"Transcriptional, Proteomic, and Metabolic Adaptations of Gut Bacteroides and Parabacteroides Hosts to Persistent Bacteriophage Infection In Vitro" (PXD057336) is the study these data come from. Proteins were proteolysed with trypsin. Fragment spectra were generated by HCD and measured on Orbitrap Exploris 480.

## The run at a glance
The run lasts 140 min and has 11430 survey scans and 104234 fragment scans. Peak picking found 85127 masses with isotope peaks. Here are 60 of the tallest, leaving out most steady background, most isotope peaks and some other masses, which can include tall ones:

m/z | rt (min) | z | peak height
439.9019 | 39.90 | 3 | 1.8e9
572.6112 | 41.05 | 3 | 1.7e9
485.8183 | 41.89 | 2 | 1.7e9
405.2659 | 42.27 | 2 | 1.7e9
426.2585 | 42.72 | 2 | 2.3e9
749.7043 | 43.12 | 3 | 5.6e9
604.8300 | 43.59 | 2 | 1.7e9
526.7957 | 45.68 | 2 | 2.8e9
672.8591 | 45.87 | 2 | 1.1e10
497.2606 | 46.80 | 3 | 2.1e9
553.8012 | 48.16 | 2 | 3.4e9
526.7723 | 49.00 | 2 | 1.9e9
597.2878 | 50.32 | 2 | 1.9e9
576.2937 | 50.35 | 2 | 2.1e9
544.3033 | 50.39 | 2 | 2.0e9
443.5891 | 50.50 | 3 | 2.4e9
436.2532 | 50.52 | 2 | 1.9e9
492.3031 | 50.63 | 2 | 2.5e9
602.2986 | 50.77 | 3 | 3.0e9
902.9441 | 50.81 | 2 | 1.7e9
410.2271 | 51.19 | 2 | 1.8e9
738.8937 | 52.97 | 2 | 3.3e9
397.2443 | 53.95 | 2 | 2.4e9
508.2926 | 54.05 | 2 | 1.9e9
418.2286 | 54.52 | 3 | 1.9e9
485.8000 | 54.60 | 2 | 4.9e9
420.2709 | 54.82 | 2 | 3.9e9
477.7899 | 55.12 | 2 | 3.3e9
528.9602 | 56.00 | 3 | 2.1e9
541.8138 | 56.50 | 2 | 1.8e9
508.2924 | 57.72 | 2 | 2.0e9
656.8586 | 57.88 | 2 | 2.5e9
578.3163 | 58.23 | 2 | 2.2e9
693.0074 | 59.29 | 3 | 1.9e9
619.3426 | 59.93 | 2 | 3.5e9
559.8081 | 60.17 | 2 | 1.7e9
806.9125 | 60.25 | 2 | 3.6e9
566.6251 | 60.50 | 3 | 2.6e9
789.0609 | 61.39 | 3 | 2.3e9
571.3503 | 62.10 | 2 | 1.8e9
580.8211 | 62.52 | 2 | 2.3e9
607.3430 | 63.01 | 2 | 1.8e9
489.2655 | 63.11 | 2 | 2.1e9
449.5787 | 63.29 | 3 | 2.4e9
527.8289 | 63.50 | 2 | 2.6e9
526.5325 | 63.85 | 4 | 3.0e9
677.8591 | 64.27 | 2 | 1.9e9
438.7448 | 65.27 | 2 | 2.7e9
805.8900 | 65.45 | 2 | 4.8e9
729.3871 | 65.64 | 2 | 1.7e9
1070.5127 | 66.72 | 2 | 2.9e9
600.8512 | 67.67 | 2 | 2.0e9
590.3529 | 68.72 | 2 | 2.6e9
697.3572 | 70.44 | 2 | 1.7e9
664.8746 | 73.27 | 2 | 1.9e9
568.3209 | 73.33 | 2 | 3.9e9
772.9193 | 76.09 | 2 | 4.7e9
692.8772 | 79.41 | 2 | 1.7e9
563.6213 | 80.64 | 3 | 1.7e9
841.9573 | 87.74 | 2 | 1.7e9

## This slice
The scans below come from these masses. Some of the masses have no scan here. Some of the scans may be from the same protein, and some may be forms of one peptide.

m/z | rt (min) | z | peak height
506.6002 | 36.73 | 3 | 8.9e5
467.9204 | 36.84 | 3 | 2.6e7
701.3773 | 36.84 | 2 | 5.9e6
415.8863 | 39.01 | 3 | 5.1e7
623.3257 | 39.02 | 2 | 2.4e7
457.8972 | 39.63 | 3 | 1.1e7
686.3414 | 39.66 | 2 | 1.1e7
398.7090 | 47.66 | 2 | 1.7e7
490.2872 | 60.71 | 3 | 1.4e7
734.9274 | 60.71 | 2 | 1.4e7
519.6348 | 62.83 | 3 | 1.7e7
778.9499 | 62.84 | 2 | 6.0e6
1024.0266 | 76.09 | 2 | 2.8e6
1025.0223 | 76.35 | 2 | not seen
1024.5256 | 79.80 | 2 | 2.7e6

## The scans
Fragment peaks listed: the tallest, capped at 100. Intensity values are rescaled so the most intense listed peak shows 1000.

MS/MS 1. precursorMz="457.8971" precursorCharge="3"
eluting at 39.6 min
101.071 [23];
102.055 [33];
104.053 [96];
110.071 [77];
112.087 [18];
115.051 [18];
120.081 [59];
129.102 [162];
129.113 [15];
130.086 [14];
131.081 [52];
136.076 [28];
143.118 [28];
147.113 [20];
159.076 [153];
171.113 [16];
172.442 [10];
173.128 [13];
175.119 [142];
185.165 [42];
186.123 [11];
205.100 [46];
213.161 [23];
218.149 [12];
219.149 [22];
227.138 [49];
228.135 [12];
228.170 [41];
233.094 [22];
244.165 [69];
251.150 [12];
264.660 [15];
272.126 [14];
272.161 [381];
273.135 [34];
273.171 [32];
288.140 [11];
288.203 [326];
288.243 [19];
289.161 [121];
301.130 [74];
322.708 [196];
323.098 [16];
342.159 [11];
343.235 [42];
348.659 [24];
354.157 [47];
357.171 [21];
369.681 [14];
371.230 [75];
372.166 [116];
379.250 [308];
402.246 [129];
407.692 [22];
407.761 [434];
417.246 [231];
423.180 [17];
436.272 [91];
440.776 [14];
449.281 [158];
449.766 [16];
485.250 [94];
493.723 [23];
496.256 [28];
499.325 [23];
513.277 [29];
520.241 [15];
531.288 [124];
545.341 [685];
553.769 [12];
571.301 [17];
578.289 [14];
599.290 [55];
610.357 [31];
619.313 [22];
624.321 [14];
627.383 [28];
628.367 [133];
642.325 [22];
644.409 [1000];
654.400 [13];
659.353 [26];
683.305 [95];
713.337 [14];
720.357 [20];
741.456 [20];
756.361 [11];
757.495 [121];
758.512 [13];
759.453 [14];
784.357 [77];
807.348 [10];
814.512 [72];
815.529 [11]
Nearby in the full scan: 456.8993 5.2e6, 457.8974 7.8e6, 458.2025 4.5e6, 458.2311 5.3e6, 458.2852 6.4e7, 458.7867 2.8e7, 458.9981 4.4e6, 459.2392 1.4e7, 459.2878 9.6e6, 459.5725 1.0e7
Putative IDs:
- HYALNNQEINR, confident
Protein: Glycosyl hydrolase (DWZ32_09755, A0AB37MCC9, Bacteroides intestinalis)
Identified fragments: 175.12: y1; 402.25: y3; 531.29: y4; 289.16: y2; 372.17: b3; 485.25: b4; 110.07: immonium H; 301.13: b2; 599.29: b5; 354.16: b3-H2O; 273.14: a2; 102.06: immonium E; 513.28: y4-H2O; 136.08: immonium Y; 348.66: b6-NH3^2; 101.07: immonium Q; 642.33: y5-NH3; 357.17: b6^2; 112.09: immonium R-NH3; 571.30: a5; 129.11: immonium R; 713.34: b6; 756.36: y6-NH3
Another precursor seems to contribute: TGIVKELR (2+), giving 159.08: b2; 272.16: b3; 288.20: y2; 371.23: b4; 417.25: y3; 499.33: b5; 545.34: y4; 628.37: b6; 644.41: y5; 757.50: y6; 814.51: y7

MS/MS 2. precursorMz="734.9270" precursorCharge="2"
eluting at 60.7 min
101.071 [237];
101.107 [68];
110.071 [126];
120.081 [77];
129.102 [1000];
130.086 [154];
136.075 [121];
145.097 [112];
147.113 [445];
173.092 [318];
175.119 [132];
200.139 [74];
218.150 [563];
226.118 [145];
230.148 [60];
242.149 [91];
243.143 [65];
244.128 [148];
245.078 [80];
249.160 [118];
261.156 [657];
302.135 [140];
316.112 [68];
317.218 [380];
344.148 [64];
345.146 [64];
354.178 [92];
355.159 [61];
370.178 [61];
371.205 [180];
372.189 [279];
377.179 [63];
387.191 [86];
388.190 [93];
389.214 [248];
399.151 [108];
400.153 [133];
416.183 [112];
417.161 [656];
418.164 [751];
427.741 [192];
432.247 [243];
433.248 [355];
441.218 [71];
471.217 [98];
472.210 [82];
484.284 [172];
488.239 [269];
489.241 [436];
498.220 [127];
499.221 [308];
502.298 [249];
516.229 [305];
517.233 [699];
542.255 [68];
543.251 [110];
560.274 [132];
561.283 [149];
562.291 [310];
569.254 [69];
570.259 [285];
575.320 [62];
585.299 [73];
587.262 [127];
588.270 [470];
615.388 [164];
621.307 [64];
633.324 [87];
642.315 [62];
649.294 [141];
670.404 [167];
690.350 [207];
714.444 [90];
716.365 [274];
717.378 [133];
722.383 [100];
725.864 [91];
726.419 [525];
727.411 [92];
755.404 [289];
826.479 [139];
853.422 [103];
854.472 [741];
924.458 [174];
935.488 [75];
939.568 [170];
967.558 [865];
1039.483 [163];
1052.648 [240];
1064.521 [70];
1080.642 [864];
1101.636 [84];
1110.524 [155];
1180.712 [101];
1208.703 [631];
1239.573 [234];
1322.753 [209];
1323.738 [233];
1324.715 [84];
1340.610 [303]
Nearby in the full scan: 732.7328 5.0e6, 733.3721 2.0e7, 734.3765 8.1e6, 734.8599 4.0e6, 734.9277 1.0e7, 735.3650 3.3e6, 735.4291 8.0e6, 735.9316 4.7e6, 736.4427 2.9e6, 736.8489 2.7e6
Putative IDs:
- RIGEEGIVLLQNK, confident
Protein: Glycosyl hydrolase (DWZ32_09755, A0AB37MCC9, Bacteroides intestinalis)
Identified fragments: 129.10: y1-H2O; 967.56: b9; 1080.64: b10; 854.47: b8; 261.16: y2; 1208.70: b11; 726.42: precursor-NH3^2; 147.11: y1; 755.40: b7; 372.19: y3-NH3; 502.30: y4; 389.21: y3; 1052.65: a10; 101.07: immonium Q; 1322.75: b12; 427.74: b8^2; 371.21: y3-H2O; 484.28: b9^2; 939.57: a9; 615.39: y5; 130.09: y1-NH3; 244.13: y2-NH3; 826.48: a8; 1180.71: a11; 727.41: a7; 585.30: b5; 101.11: immonium K; 316.11: int GEE; 243.14: y2-H2O; 642.32: b6

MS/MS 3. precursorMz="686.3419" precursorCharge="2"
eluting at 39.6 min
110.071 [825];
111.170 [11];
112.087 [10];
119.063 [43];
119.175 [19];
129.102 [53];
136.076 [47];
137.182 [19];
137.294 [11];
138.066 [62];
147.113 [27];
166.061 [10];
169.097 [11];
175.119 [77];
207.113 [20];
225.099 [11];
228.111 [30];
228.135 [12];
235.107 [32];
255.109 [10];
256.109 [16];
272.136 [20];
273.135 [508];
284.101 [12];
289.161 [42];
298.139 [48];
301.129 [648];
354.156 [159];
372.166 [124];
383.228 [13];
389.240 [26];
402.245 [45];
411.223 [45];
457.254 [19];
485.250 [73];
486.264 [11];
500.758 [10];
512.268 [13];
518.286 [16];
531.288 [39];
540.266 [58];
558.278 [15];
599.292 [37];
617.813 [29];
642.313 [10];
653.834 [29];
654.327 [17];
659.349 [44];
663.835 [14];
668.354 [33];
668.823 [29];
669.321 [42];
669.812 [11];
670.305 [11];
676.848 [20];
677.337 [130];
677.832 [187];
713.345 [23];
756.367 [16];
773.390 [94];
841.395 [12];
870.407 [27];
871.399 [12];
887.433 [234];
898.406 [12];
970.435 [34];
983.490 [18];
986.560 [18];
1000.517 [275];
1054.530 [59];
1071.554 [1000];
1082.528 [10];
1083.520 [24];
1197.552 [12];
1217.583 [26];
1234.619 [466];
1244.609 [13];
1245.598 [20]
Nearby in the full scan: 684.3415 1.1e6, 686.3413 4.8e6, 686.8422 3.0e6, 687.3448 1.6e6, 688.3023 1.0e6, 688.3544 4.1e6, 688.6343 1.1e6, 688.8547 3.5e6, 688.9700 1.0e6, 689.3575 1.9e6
The same neutral mass as scan 1, at another charge and at about the same time. Shared peaks include that scan's b2, b3, b4, b5, y1, y2, y3 and y4.
Putative IDs:
- HYALNNQEINR, confident
Protein: Glycosyl hydrolase (DWZ32_09755, A0AB37MCC9, Bacteroides intestinalis)
Identified fragments: 1071.55: y9; 110.07: immonium H; 301.13: b2; 273.14: a2; 1234.62: y10; 1000.52: y8; 887.43: y7; 677.83: precursor-NH3^2; 354.16: b3-H2O; 677.34: precursor-H2O^2; 372.17: b3; 773.39: y6; 175.12: y1; 485.25: b4; 1054.53: y9-NH3; 136.08: immonium Y; 402.25: y3; 659.35: y5; 289.16: y2; 531.29: y4; 599.29: b5; 970.44: b8; 235.11: int YA; 617.81: y10^2; 870.41: y7-NH3; 1217.58: y10-NH3; 1083.52: b9; 207.11: int YA-CO; 272.14: y2-NH3; 457.25: a4; 983.49: y8-NH3; 756.37: y6-NH3; 228.14: int LN; 841.40: b7; 112.09: immonium R-NH3; 500.76: y8^2

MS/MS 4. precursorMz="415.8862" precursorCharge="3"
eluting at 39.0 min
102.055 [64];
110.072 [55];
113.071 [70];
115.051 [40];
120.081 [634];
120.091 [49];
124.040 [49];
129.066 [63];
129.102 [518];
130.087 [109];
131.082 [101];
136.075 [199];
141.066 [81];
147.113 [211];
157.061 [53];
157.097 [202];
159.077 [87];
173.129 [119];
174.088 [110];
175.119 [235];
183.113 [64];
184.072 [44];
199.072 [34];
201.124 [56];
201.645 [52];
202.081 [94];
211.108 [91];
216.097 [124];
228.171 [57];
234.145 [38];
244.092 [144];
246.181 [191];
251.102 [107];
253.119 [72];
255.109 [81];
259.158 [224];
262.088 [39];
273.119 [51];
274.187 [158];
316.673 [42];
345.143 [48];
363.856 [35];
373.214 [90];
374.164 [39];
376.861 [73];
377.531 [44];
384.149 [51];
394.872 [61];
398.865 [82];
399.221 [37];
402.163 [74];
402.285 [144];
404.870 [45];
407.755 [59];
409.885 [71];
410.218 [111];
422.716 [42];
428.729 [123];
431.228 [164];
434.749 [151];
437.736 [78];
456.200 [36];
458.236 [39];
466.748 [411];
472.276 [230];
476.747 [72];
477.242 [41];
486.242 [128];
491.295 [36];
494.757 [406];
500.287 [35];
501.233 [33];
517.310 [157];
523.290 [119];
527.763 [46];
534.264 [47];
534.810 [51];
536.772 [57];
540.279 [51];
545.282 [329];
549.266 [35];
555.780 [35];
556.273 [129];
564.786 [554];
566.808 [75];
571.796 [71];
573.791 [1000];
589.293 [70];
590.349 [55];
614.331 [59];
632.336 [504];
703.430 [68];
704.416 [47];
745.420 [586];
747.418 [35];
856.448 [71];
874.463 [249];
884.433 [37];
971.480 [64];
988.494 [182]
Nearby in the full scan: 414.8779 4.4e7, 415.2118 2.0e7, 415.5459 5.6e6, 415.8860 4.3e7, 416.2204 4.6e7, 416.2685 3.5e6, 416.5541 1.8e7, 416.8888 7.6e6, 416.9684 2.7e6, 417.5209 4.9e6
Putative IDs:
- VGTNELDDKVR, confident
Protein: Glycosyl hydrolase (DWZ32_09755, A0AB37MCC9, Bacteroides intestinalis)
Identified fragments: 573.79: y10^2; 745.42: y6; 564.79: y10-H2O^2; 129.10: a2; 632.34: y5; 494.76: y8^2; 545.28: y9^2; 874.46: y7; 175.12: y1; 259.16: y4^2; 157.10: b2; 274.19: y2; 517.31: y4; 244.09: int NE; 402.29: y3; 486.24: y8-NH3^2; 216.10: int TN; 428.73: y7-H2O^2; 131.08: int GT-CO; 373.21: y6^2; 159.08: int GT; 141.07: int GT-H2O; 255.11: int GTN-H2O; 437.74: y7^2; 402.16: int GTNE; 409.89: precursor-H2O^3; 856.45: y7-H2O; 971.48: y8-NH3; 102.06: immonium E; 614.33: y5-H2O; 536.77: y9-NH3^2; 228.17: int KV; 201.65: y3^2; 273.12: int GTN; 345.14: int TNE; 316.67: y5^2; 500.29: y4-NH3; 363.86: y9^3; 501.23: b5

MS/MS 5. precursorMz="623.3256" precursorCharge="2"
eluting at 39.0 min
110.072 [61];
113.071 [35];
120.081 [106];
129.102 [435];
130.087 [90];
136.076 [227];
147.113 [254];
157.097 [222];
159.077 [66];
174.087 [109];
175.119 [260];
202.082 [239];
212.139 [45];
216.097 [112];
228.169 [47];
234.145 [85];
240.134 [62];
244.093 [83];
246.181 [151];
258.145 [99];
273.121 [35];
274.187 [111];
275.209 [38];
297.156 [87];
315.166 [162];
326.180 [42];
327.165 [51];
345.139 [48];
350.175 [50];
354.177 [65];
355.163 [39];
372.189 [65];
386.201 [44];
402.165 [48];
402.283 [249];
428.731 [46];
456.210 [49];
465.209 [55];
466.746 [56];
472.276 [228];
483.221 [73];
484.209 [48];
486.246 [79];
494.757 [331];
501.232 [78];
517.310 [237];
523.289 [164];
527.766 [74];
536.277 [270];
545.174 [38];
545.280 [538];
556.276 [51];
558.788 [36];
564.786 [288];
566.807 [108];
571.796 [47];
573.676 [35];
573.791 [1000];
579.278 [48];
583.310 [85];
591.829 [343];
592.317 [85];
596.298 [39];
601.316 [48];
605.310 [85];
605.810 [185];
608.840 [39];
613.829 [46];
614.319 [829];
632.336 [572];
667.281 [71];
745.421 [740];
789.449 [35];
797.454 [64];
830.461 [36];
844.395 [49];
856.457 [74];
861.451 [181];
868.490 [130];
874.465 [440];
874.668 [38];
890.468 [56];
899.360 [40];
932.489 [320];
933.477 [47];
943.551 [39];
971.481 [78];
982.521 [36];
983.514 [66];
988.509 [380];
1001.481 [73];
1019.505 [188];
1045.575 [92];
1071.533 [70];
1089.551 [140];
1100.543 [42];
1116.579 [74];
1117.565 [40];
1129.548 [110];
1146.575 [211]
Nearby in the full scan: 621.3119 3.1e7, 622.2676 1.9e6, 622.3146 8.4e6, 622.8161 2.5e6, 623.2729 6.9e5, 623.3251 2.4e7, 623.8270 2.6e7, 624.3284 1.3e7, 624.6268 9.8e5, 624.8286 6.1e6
The same neutral mass as scan 4, in a different charge state and at about the same time. The peaks in common include that scan's y3, y4, y5, y6, y7, y8^2, y9^2 and y10^2.
Putative IDs:
- VGTNELDDKVR, confident
Protein: Glycosyl hydrolase (DWZ32_09755, A0AB37MCC9, Bacteroides intestinalis)
Identified fragments: 573.79: y10^2; 614.32: b6; 745.42: y6; 632.34: y5; 545.28: y9^2; 874.47: y7; 129.10: a2; 988.51: y8; 494.76: y8^2; 564.79: y10-H2O^2; 175.12: y1; 402.28: y3; 517.31: y4; 157.10: b2; 1146.58: y10; 1089.55: y9; 216.10: int TN; 274.19: y2; 1129.55: y10-NH3; 258.15: b3; 244.09: int NE; 486.25: y8-NH3^2; 971.48: y8-NH3; 501.23: b5; 856.46: y7-H2O; 483.22: b5-H2O; 1071.53: b10; 159.08: int GT; 354.18: b4-H2O; 372.19: b4; 240.13: b3-H2O; 484.21: b5-NH3; 402.17: int GTNE; 345.14: int TNE; 228.17: int KV; 428.73: y7-H2O^2; 355.16: b4-NH3; 596.30: b6-H2O; 273.12: int GTN
Another precursor seems to contribute: NSLANM[+15.9949]KPEVK (2+), giving 147.11: y1; 202.08: b2; 246.18: y2; 315.17: b3; 386.20: b4; 472.28: y4; 861.45: y7; 932.49: y8; 1045.58: y9; 1100.54: b10

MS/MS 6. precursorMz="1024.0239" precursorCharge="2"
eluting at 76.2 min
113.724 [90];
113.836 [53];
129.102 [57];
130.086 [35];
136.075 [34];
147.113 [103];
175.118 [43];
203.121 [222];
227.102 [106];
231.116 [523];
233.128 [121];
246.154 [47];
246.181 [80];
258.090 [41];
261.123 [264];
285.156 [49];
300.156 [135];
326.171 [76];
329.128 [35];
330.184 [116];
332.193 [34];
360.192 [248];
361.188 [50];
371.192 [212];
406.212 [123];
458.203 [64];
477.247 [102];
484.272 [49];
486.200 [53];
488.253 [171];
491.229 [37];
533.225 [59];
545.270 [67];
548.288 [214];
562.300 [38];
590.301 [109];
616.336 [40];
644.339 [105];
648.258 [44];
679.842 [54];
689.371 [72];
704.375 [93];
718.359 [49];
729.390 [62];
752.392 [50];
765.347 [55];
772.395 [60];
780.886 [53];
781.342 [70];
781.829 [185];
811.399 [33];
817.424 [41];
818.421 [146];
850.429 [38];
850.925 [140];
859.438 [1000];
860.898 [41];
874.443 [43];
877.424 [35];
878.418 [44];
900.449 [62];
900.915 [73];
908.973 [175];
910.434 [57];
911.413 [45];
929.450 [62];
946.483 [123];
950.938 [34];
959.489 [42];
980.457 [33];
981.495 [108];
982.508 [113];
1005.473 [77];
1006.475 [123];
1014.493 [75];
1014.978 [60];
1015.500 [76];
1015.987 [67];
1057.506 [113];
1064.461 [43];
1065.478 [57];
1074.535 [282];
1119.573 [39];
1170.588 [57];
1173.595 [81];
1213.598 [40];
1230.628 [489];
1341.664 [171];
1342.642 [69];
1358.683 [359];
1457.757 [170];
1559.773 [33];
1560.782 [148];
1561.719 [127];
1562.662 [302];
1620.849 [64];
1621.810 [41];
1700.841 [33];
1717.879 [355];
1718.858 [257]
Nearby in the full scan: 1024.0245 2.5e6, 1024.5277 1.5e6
Putative IDs:
- MVVPYVQGVQQNGVAAC[+57.0215]VK, confident
Protein: Glycosyl hydrolase (DWZ32_09755, A0AB37MCC9, Bacteroides intestinalis)
Identified fragments: 859.44: y16^2; 231.12: b2; 1230.63: y12; 1358.68: y13; 1717.88: y16; 1074.54: y10; 261.12: int PY; 360.19: int VPY; 203.12: a2; 548.29: y5; 908.97: y17^2; 488.25: int PYVQ; 1341.66: y13-NH3; 1457.76: y14; 818.42: y8; 850.93: y16-NH3^2; 946.48: y9; 406.21: y3; 233.13: int PY-CO; 330.18: b3; 1057.51: y10-NH3; 590.30: b5; 644.34: int PYVQGV; 147.11: y1; 477.25: y4; 704.38: y7; 1173.60: y11; 246.18: y2; 1015.50: precursor-NH3^2; 689.37: b6; 545.27: int PYVQG; 929.45: y9-NH3; 729.39: y14^2; 900.45: y17-NH3^2; 129.10: y1-H2O; 679.84: y13^2; 285.16: int VQG; 874.44: b8; 817.42: b7; 1213.60: y12-NH3; 130.09: y1-NH3; 136.08: immonium Y; 1700.84: y16-NH3

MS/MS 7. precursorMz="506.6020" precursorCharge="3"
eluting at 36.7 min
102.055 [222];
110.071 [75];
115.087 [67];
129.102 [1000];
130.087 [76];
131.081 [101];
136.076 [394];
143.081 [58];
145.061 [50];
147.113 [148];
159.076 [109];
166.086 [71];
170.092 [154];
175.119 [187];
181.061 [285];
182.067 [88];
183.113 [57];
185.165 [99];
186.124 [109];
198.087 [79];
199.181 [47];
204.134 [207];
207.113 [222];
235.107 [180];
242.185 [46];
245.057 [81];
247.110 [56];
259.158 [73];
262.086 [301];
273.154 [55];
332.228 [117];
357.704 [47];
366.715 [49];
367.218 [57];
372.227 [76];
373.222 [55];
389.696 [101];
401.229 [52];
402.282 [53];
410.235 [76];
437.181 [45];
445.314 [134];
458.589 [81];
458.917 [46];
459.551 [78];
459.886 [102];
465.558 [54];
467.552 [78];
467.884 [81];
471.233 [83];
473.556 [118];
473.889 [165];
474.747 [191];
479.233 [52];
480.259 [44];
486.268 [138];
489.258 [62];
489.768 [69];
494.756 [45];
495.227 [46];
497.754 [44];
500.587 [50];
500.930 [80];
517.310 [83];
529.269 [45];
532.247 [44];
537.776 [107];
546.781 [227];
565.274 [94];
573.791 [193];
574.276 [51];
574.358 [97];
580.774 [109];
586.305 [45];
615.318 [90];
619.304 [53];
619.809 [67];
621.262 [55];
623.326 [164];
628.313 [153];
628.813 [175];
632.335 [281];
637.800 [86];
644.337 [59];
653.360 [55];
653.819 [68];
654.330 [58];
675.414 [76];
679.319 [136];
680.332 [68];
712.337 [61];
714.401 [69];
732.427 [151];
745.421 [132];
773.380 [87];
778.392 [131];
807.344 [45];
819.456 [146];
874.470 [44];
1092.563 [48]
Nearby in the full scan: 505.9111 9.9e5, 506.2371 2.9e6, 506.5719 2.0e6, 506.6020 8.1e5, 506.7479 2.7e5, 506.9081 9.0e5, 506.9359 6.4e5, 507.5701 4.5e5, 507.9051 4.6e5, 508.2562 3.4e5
Compared with scan 4, this peptide measures about 272.15 Da heavier. Shared peaks include scan 4's y3, y4, y4^2, y5, y6, y7, y8^2 and y10^2. Moved by the same mass: that scan's b5 to 773.38 (b8 here).
Putative IDs:
- SGKVGTNELDDKVR, confident
Protein: Glycosyl hydrolase (DWZ32_09755, A0AB37MCC9, Bacteroides intestinalis)
Identified fragments: 632.34: y5; 102.06: immonium E; 573.79: y10^2; 175.12: y1; 623.33: y11^2; 745.42: y6; 565.27: y10-NH3^2; 773.38: b8; 517.31: y4; 500.93: precursor-NH3^3; 372.23: b4; 259.16: y4^2; 644.34: b7; 273.15: b3; 402.28: y3; 145.06: b2; 494.76: y8^2; 874.47: y7
Another precursor seems to contribute: NM[+15.9949]YNGTSGTELKGK (3+), giving 147.11: y1; 204.13: y2; 262.09: b2; 332.23: y3; 445.31: y4; 574.36: y5; 732.43: y7; 819.46: y8

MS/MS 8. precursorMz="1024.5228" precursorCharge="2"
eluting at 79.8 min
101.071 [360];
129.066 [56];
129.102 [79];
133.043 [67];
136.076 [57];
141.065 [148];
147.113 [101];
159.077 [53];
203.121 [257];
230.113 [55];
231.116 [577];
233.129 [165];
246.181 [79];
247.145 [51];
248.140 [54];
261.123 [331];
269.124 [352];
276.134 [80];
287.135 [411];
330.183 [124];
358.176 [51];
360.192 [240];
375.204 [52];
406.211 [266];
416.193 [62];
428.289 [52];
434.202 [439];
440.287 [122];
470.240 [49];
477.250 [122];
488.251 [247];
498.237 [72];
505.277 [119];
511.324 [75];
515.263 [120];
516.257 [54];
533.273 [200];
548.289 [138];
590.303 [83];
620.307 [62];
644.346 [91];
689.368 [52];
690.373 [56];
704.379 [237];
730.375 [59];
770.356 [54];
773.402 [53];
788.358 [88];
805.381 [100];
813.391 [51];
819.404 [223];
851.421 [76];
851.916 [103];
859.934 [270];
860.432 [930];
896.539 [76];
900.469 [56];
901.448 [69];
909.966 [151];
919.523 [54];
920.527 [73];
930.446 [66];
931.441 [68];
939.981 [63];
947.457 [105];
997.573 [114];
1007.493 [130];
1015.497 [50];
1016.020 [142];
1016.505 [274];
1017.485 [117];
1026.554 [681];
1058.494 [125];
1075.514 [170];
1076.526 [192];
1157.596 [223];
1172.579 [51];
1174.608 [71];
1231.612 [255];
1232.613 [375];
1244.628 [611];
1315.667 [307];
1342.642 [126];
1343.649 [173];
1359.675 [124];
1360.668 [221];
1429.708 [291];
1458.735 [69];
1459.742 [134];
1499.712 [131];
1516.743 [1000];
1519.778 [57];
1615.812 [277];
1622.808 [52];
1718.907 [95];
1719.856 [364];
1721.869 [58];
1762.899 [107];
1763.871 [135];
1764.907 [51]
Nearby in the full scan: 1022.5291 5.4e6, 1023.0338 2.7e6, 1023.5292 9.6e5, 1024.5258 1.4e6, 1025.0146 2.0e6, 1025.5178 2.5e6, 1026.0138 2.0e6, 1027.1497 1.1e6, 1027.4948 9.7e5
Relative to scan 6, this peptide measures about 1.00 Da heavier. Recurring here: scan 6's b5, b6, y1, y2, y3, y4, y5 and y7. Shifted by that mass: scan 6's y8 to 819.40, y10 to 1075.51, y11 to 1174.61, y12 to 1231.61, y13 to 1359.68.
Putative IDs:
- MVVPYVQGVQQN[+0.9840]GVAAC[+57.0215]VK, confident
Protein: Glycosyl hydrolase (DWZ32_09755, A0AB37MCC9, Bacteroides intestinalis)
Identified fragments: 231.12: b2; 1232.61: y12+i; 101.07: immonium Q; 859.93: y16^2; 406.21: y3; 203.12: a2; 1231.61: y12; 488.25: int PYVQ; 360.19: int VPY; 704.38: y7; 819.40: y8; 1076.53: y10+i; 1343.65: y13-NH3+i; 1075.51: y10; 1016.02: precursor-NH3^2; 548.29: y5; 1342.64: y13-NH3; 1058.49: y10-NH3; 1359.68: y13; 330.18: b3; 477.25: y4; 947.46: y9; 851.92: y16-NH3^2+i; 147.11: y1; 590.30: b5; 129.10: y1-H2O; 246.18: y2; 851.42: y16-NH3^2; 1174.61: y11; 1458.74: y14; 931.44: y9-NH3+i; 133.04: immonium C(cam); 930.45: y9-NH3; 136.08: immonium Y; 689.37: b6; 1015.50: precursor-H2O^2

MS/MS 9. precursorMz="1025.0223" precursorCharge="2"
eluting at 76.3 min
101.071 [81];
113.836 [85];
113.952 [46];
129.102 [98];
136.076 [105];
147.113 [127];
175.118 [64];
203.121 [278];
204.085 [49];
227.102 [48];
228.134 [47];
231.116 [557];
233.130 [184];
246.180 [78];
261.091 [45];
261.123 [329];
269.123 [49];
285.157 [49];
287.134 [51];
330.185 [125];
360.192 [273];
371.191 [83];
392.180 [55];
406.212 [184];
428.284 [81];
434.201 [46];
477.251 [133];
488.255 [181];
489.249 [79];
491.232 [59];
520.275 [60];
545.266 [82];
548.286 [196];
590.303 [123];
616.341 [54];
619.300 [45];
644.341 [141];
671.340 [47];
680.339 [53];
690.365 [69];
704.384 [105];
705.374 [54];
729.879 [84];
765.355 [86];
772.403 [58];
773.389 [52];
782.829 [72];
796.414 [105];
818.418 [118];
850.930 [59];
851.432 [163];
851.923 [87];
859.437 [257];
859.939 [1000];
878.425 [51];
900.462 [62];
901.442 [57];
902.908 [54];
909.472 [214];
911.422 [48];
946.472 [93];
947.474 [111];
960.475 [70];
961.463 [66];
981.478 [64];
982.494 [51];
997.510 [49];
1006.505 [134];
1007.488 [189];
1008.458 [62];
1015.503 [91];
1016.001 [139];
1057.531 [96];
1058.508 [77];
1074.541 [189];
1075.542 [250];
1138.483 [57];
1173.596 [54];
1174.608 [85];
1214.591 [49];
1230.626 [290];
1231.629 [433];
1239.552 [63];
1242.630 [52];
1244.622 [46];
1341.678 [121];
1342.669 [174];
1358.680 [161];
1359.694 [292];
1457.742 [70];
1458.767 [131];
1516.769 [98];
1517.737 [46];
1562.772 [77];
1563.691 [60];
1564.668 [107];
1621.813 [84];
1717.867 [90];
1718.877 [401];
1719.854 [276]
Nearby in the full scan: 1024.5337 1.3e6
Putative IDs:
- MVVPYVQGVQQNGVAAC[+57.0215]VK via the M+2 peak, probable
Protein: Glycosyl hydrolase (DWZ32_09755, A0AB37MCC9, Bacteroides intestinalis)
Identified fragments: 859.94: y16^2+i; 231.12: b2; 1231.63: y12+i; 1718.88: y16+i; 1359.69: y13+i; 1230.63: y12; 203.12: a2; 360.19: int VPY; 859.44: y16^2; 1075.54: y10+i; 548.29: y5; 1074.54: y10; 406.21: y3; 851.43: y16-NH3^2+i; 1358.68: y13; 644.34: int PYVQGV; 1016.00: precursor-NH3^2+i; 477.25: y4; 147.11: y1; 330.19: b3; 590.30: b5; 818.42: y8; 947.47: y9+i; 136.08: immonium Y; 704.38: y7; 129.10: y1-H2O; 946.47: y9; 1015.50: precursor-NH3^2; 1717.87: y16; 1174.61: y11+i; 101.07: immonium Q; 246.18: y2; 1457.74: y14; 900.46: y17-NH3^2; 850.93: y16-NH3^2; 1173.60: y11; 285.16: int VQG; 671.34: y13-NH3^2; 228.13: int GVA

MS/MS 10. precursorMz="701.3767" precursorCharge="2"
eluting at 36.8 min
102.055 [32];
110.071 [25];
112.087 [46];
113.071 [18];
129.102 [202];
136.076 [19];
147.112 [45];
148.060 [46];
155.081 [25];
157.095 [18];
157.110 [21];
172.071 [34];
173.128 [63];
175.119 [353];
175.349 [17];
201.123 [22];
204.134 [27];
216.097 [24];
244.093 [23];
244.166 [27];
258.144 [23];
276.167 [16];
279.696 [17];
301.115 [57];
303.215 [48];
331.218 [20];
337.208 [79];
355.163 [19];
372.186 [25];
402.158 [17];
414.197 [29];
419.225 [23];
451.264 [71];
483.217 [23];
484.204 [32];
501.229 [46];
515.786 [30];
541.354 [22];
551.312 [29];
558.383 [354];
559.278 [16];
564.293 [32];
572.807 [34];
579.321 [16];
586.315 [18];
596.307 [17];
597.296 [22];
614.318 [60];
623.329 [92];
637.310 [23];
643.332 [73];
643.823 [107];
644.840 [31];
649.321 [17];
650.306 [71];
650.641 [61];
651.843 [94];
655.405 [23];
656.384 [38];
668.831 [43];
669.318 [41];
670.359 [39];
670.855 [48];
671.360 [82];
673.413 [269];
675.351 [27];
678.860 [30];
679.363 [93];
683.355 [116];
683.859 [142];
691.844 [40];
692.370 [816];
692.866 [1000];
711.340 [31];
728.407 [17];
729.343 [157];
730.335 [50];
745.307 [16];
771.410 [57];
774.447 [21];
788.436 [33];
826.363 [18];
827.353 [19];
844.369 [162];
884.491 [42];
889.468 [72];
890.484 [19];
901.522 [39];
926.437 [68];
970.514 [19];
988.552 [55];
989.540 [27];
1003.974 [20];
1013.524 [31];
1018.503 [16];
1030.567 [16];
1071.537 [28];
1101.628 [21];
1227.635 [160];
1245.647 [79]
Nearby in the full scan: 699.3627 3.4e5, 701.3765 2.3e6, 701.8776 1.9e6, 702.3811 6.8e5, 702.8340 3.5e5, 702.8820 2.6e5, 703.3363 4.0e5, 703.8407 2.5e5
Relative to scan 4, the neutral mass is about 156.10 Da heavier. Shared peaks include scan 4's b2, b5 and y1. Shifted by that mass, divided by the ion's charge: that scan's y3 to 558.38 (y4 here), y4 to 673.41 (y5 here), y5 to 788.44 (y6 here), y6 to 901.52 (y7 here), y6^2 to 451.26 (y7^2 here).
Putative IDs:
- VGTNELDDKVRR, confident
Protein: Glycosyl hydrolase (DWZ32_09755, A0AB37MCC9, Bacteroides intestinalis)
Identified fragments: 692.87: precursor-NH3^2; 692.37: precursor-H2O^2; 558.38: y4; 175.12: y1; 673.41: y5; 129.10: a2; 844.37: b8; 1227.64: b11; 729.34: b7; 651.84: y11^2; 623.33: y10^2; 1245.65: y10; 643.33: y11-NH3^2; 451.26: y7^2; 614.32: b6; 771.41: y6-NH3; 112.09: immonium R-NH3; 501.23: b5; 884.49: y7-NH3; 901.52: y7; 656.38: y5-NH3; 572.81: y9^2; 788.44: y6; 102.06: immonium E; 484.20: b5-NH3; 564.29: y9-NH3^2; 711.34: b7-H2O; 1013.52: y8-NH3; 515.79: y8^2; 1071.54: b10; 372.19: b4; 216.10: int TN; 483.22: b5-H2O; 244.09: int NE; 655.41: y5-H2O; 258.14: b3; 597.30: b6-NH3; 541.35: y4-NH3; 157.11: y1-H2O; 331.22: y2; 827.35: b8-NH3; 355.16: b4-NH3; 826.36: b8-H2O; 157.10: b2; 586.32: a6; 596.31: b6-H2O; 1030.57: y8

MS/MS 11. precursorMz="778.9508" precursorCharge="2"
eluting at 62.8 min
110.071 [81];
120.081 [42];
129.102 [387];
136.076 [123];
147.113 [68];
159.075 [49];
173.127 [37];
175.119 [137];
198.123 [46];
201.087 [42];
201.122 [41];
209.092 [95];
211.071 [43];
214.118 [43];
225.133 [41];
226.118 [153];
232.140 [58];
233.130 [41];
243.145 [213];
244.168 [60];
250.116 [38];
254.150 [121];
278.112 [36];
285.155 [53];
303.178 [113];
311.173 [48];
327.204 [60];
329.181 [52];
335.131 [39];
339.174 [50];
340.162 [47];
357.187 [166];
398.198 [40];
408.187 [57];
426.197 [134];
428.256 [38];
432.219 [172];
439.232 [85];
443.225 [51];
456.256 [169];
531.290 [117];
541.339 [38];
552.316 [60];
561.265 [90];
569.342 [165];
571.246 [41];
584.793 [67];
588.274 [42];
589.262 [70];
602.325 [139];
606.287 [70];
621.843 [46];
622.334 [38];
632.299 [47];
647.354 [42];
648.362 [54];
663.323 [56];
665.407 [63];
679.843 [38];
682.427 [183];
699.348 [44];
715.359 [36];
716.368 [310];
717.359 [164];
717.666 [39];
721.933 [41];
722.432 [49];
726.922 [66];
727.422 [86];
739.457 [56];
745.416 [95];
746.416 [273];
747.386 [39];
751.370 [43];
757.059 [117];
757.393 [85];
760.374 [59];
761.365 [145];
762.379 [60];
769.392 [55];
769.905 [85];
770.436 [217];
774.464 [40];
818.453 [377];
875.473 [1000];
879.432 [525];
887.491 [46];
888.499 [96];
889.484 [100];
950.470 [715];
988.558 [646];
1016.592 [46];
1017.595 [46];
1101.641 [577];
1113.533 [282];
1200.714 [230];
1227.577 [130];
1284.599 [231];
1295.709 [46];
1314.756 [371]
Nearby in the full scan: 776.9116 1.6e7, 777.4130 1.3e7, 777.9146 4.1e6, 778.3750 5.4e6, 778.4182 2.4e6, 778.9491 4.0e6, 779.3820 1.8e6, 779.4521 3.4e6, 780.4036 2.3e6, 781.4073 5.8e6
Putative IDs:
- NKNVLLGPGVNIYR, confident
Protein: Glycosyl hydrolase (DWZ32_09755, A0AB37MCC9, Bacteroides intestinalis)
Identified fragments: 875.47: y8; 988.56: y9; 1101.64: y10; 818.45: y7; 1314.76: y12; 1200.71: y11; 770.44: precursor-NH3^2; 243.15: b2; 682.43: b6; 456.26: b4; 357.19: b3; 569.34: b5; 226.12: b2-NH3; 175.12: y1; 136.08: immonium Y; 254.15: int PGV; 439.23: b4-NH3; 665.41: b6-NH3; 552.32: b5-NH3; 327.20: int NVL; 339.17: b3-H2O; 722.43: y13^2+i; 311.17: int GPGV; 340.16: b3-NH3; 214.12: int NV; 647.35: y5-NH3; 721.93: y13^2; 225.13: b2-H2O
Another precursor seems to contribute: ASLGNYAYNAVEAGR (2+), giving 159.08: b2; 232.14: y2; 303.18: y3; 329.18: b4; 432.22: y4; 443.23: b5; 531.29: y5; 602.33: y6; 606.29: b6; 716.37: y7; 879.43: y8; 950.47: y9; 1113.53: y10; 1227.58: y11; 1284.60: y12

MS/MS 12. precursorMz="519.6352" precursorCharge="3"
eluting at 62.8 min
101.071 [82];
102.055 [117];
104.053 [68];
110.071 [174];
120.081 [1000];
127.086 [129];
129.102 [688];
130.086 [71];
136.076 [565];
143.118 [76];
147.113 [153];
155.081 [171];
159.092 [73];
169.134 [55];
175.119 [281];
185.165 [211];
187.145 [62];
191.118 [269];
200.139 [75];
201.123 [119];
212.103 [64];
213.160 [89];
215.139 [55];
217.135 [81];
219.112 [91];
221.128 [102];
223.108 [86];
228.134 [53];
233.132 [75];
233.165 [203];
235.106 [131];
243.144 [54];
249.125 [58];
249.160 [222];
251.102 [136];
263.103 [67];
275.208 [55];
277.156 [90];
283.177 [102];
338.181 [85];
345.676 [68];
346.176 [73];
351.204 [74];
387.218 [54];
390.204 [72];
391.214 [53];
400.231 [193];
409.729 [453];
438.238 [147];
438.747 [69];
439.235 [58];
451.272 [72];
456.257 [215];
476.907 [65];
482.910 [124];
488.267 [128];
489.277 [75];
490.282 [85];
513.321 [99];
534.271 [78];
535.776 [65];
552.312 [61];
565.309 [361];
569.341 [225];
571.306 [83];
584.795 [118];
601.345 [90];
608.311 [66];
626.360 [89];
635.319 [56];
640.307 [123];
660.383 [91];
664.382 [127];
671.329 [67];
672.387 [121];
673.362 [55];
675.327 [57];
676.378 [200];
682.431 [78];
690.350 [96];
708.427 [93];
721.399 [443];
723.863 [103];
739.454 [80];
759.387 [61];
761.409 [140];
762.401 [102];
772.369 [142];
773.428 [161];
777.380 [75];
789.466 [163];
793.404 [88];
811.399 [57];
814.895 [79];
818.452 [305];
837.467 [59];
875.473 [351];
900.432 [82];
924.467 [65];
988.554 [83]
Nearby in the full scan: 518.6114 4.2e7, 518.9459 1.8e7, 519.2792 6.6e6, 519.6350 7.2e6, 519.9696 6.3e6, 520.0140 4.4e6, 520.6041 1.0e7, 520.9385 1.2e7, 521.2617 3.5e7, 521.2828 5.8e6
The same neutral mass as scan 11, at another charge and at about the same time. Recurring here: that scan's b2, b4, b5, b6, y1, y7, y8 and y9.
Putative IDs:
- NKNVLLGPGVNIYR, confident
Protein: Glycosyl hydrolase (DWZ32_09755, A0AB37MCC9, Bacteroides intestinalis)
Identified fragments: 136.08: immonium Y; 409.73: y7^2; 721.40: y6; 565.31: y4; 875.47: y8; 818.45: y7; 175.12: y1; 569.34: b5; 456.26: b4; 438.24: y8^2; 664.38: y5; 338.18: y2; 988.55: y9; 739.45: b7; 682.43: b6; 451.27: y3; 438.75: b9-NH3^2; 212.10: int GPG; 552.31: b5-NH3; 439.24: b4-NH3; 243.14: b2

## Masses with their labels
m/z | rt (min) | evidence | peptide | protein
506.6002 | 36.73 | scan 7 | SGKVGTNELDDKVR | Glycosyl hydrolase (A0AB37MCC9)
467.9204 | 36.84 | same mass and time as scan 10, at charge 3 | VGTNELDDKVRR | Glycosyl hydrolase (A0AB37MCC9)
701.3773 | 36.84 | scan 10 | VGTNELDDKVRR | Glycosyl hydrolase (A0AB37MCC9)
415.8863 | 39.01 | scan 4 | VGTNELDDKVR | Glycosyl hydrolase (A0AB37MCC9)
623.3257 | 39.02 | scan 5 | VGTNELDDKVR | Glycosyl hydrolase (A0AB37MCC9)
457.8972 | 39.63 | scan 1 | HYALNNQEINR | Glycosyl hydrolase (A0AB37MCC9)
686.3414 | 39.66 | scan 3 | HYALNNQEINR | Glycosyl hydrolase (A0AB37MCC9)
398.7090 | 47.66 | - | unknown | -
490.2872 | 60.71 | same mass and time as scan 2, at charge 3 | RIGEEGIVLLQNK | Glycosyl hydrolase (A0AB37MCC9)
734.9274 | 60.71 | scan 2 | RIGEEGIVLLQNK | Glycosyl hydrolase (A0AB37MCC9)
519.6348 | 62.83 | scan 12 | NKNVLLGPGVNIYR | Glycosyl hydrolase (A0AB37MCC9)
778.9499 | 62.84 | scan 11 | NKNVLLGPGVNIYR | Glycosyl hydrolase (A0AB37MCC9)
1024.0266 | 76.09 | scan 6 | MVVPYVQGVQQNGVAAC[+57.0215]VK | Glycosyl hydrolase (A0AB37MCC9)
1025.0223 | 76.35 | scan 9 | MVVPYVQGVQQNGVAAC[+57.0215]VK via the M+2 peak | Glycosyl hydrolase (A0AB37MCC9)
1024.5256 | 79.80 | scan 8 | MVVPYVQGVQQN[+0.9840]GVAAC[+57.0215]VK | Glycosyl hydrolase (A0AB37MCC9)

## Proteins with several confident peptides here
- Scans 1, 2, 3, 4, 5, 6, 7, 8, 9, 10, 11 and 12: 7 peptides of Glycosyl hydrolase (DWZ32_09755, A0AB37MCC9, Bacteroides intestinalis). These scans cover residues 131-144, 165-194, 311-325 and 355-367 of its 740 residues.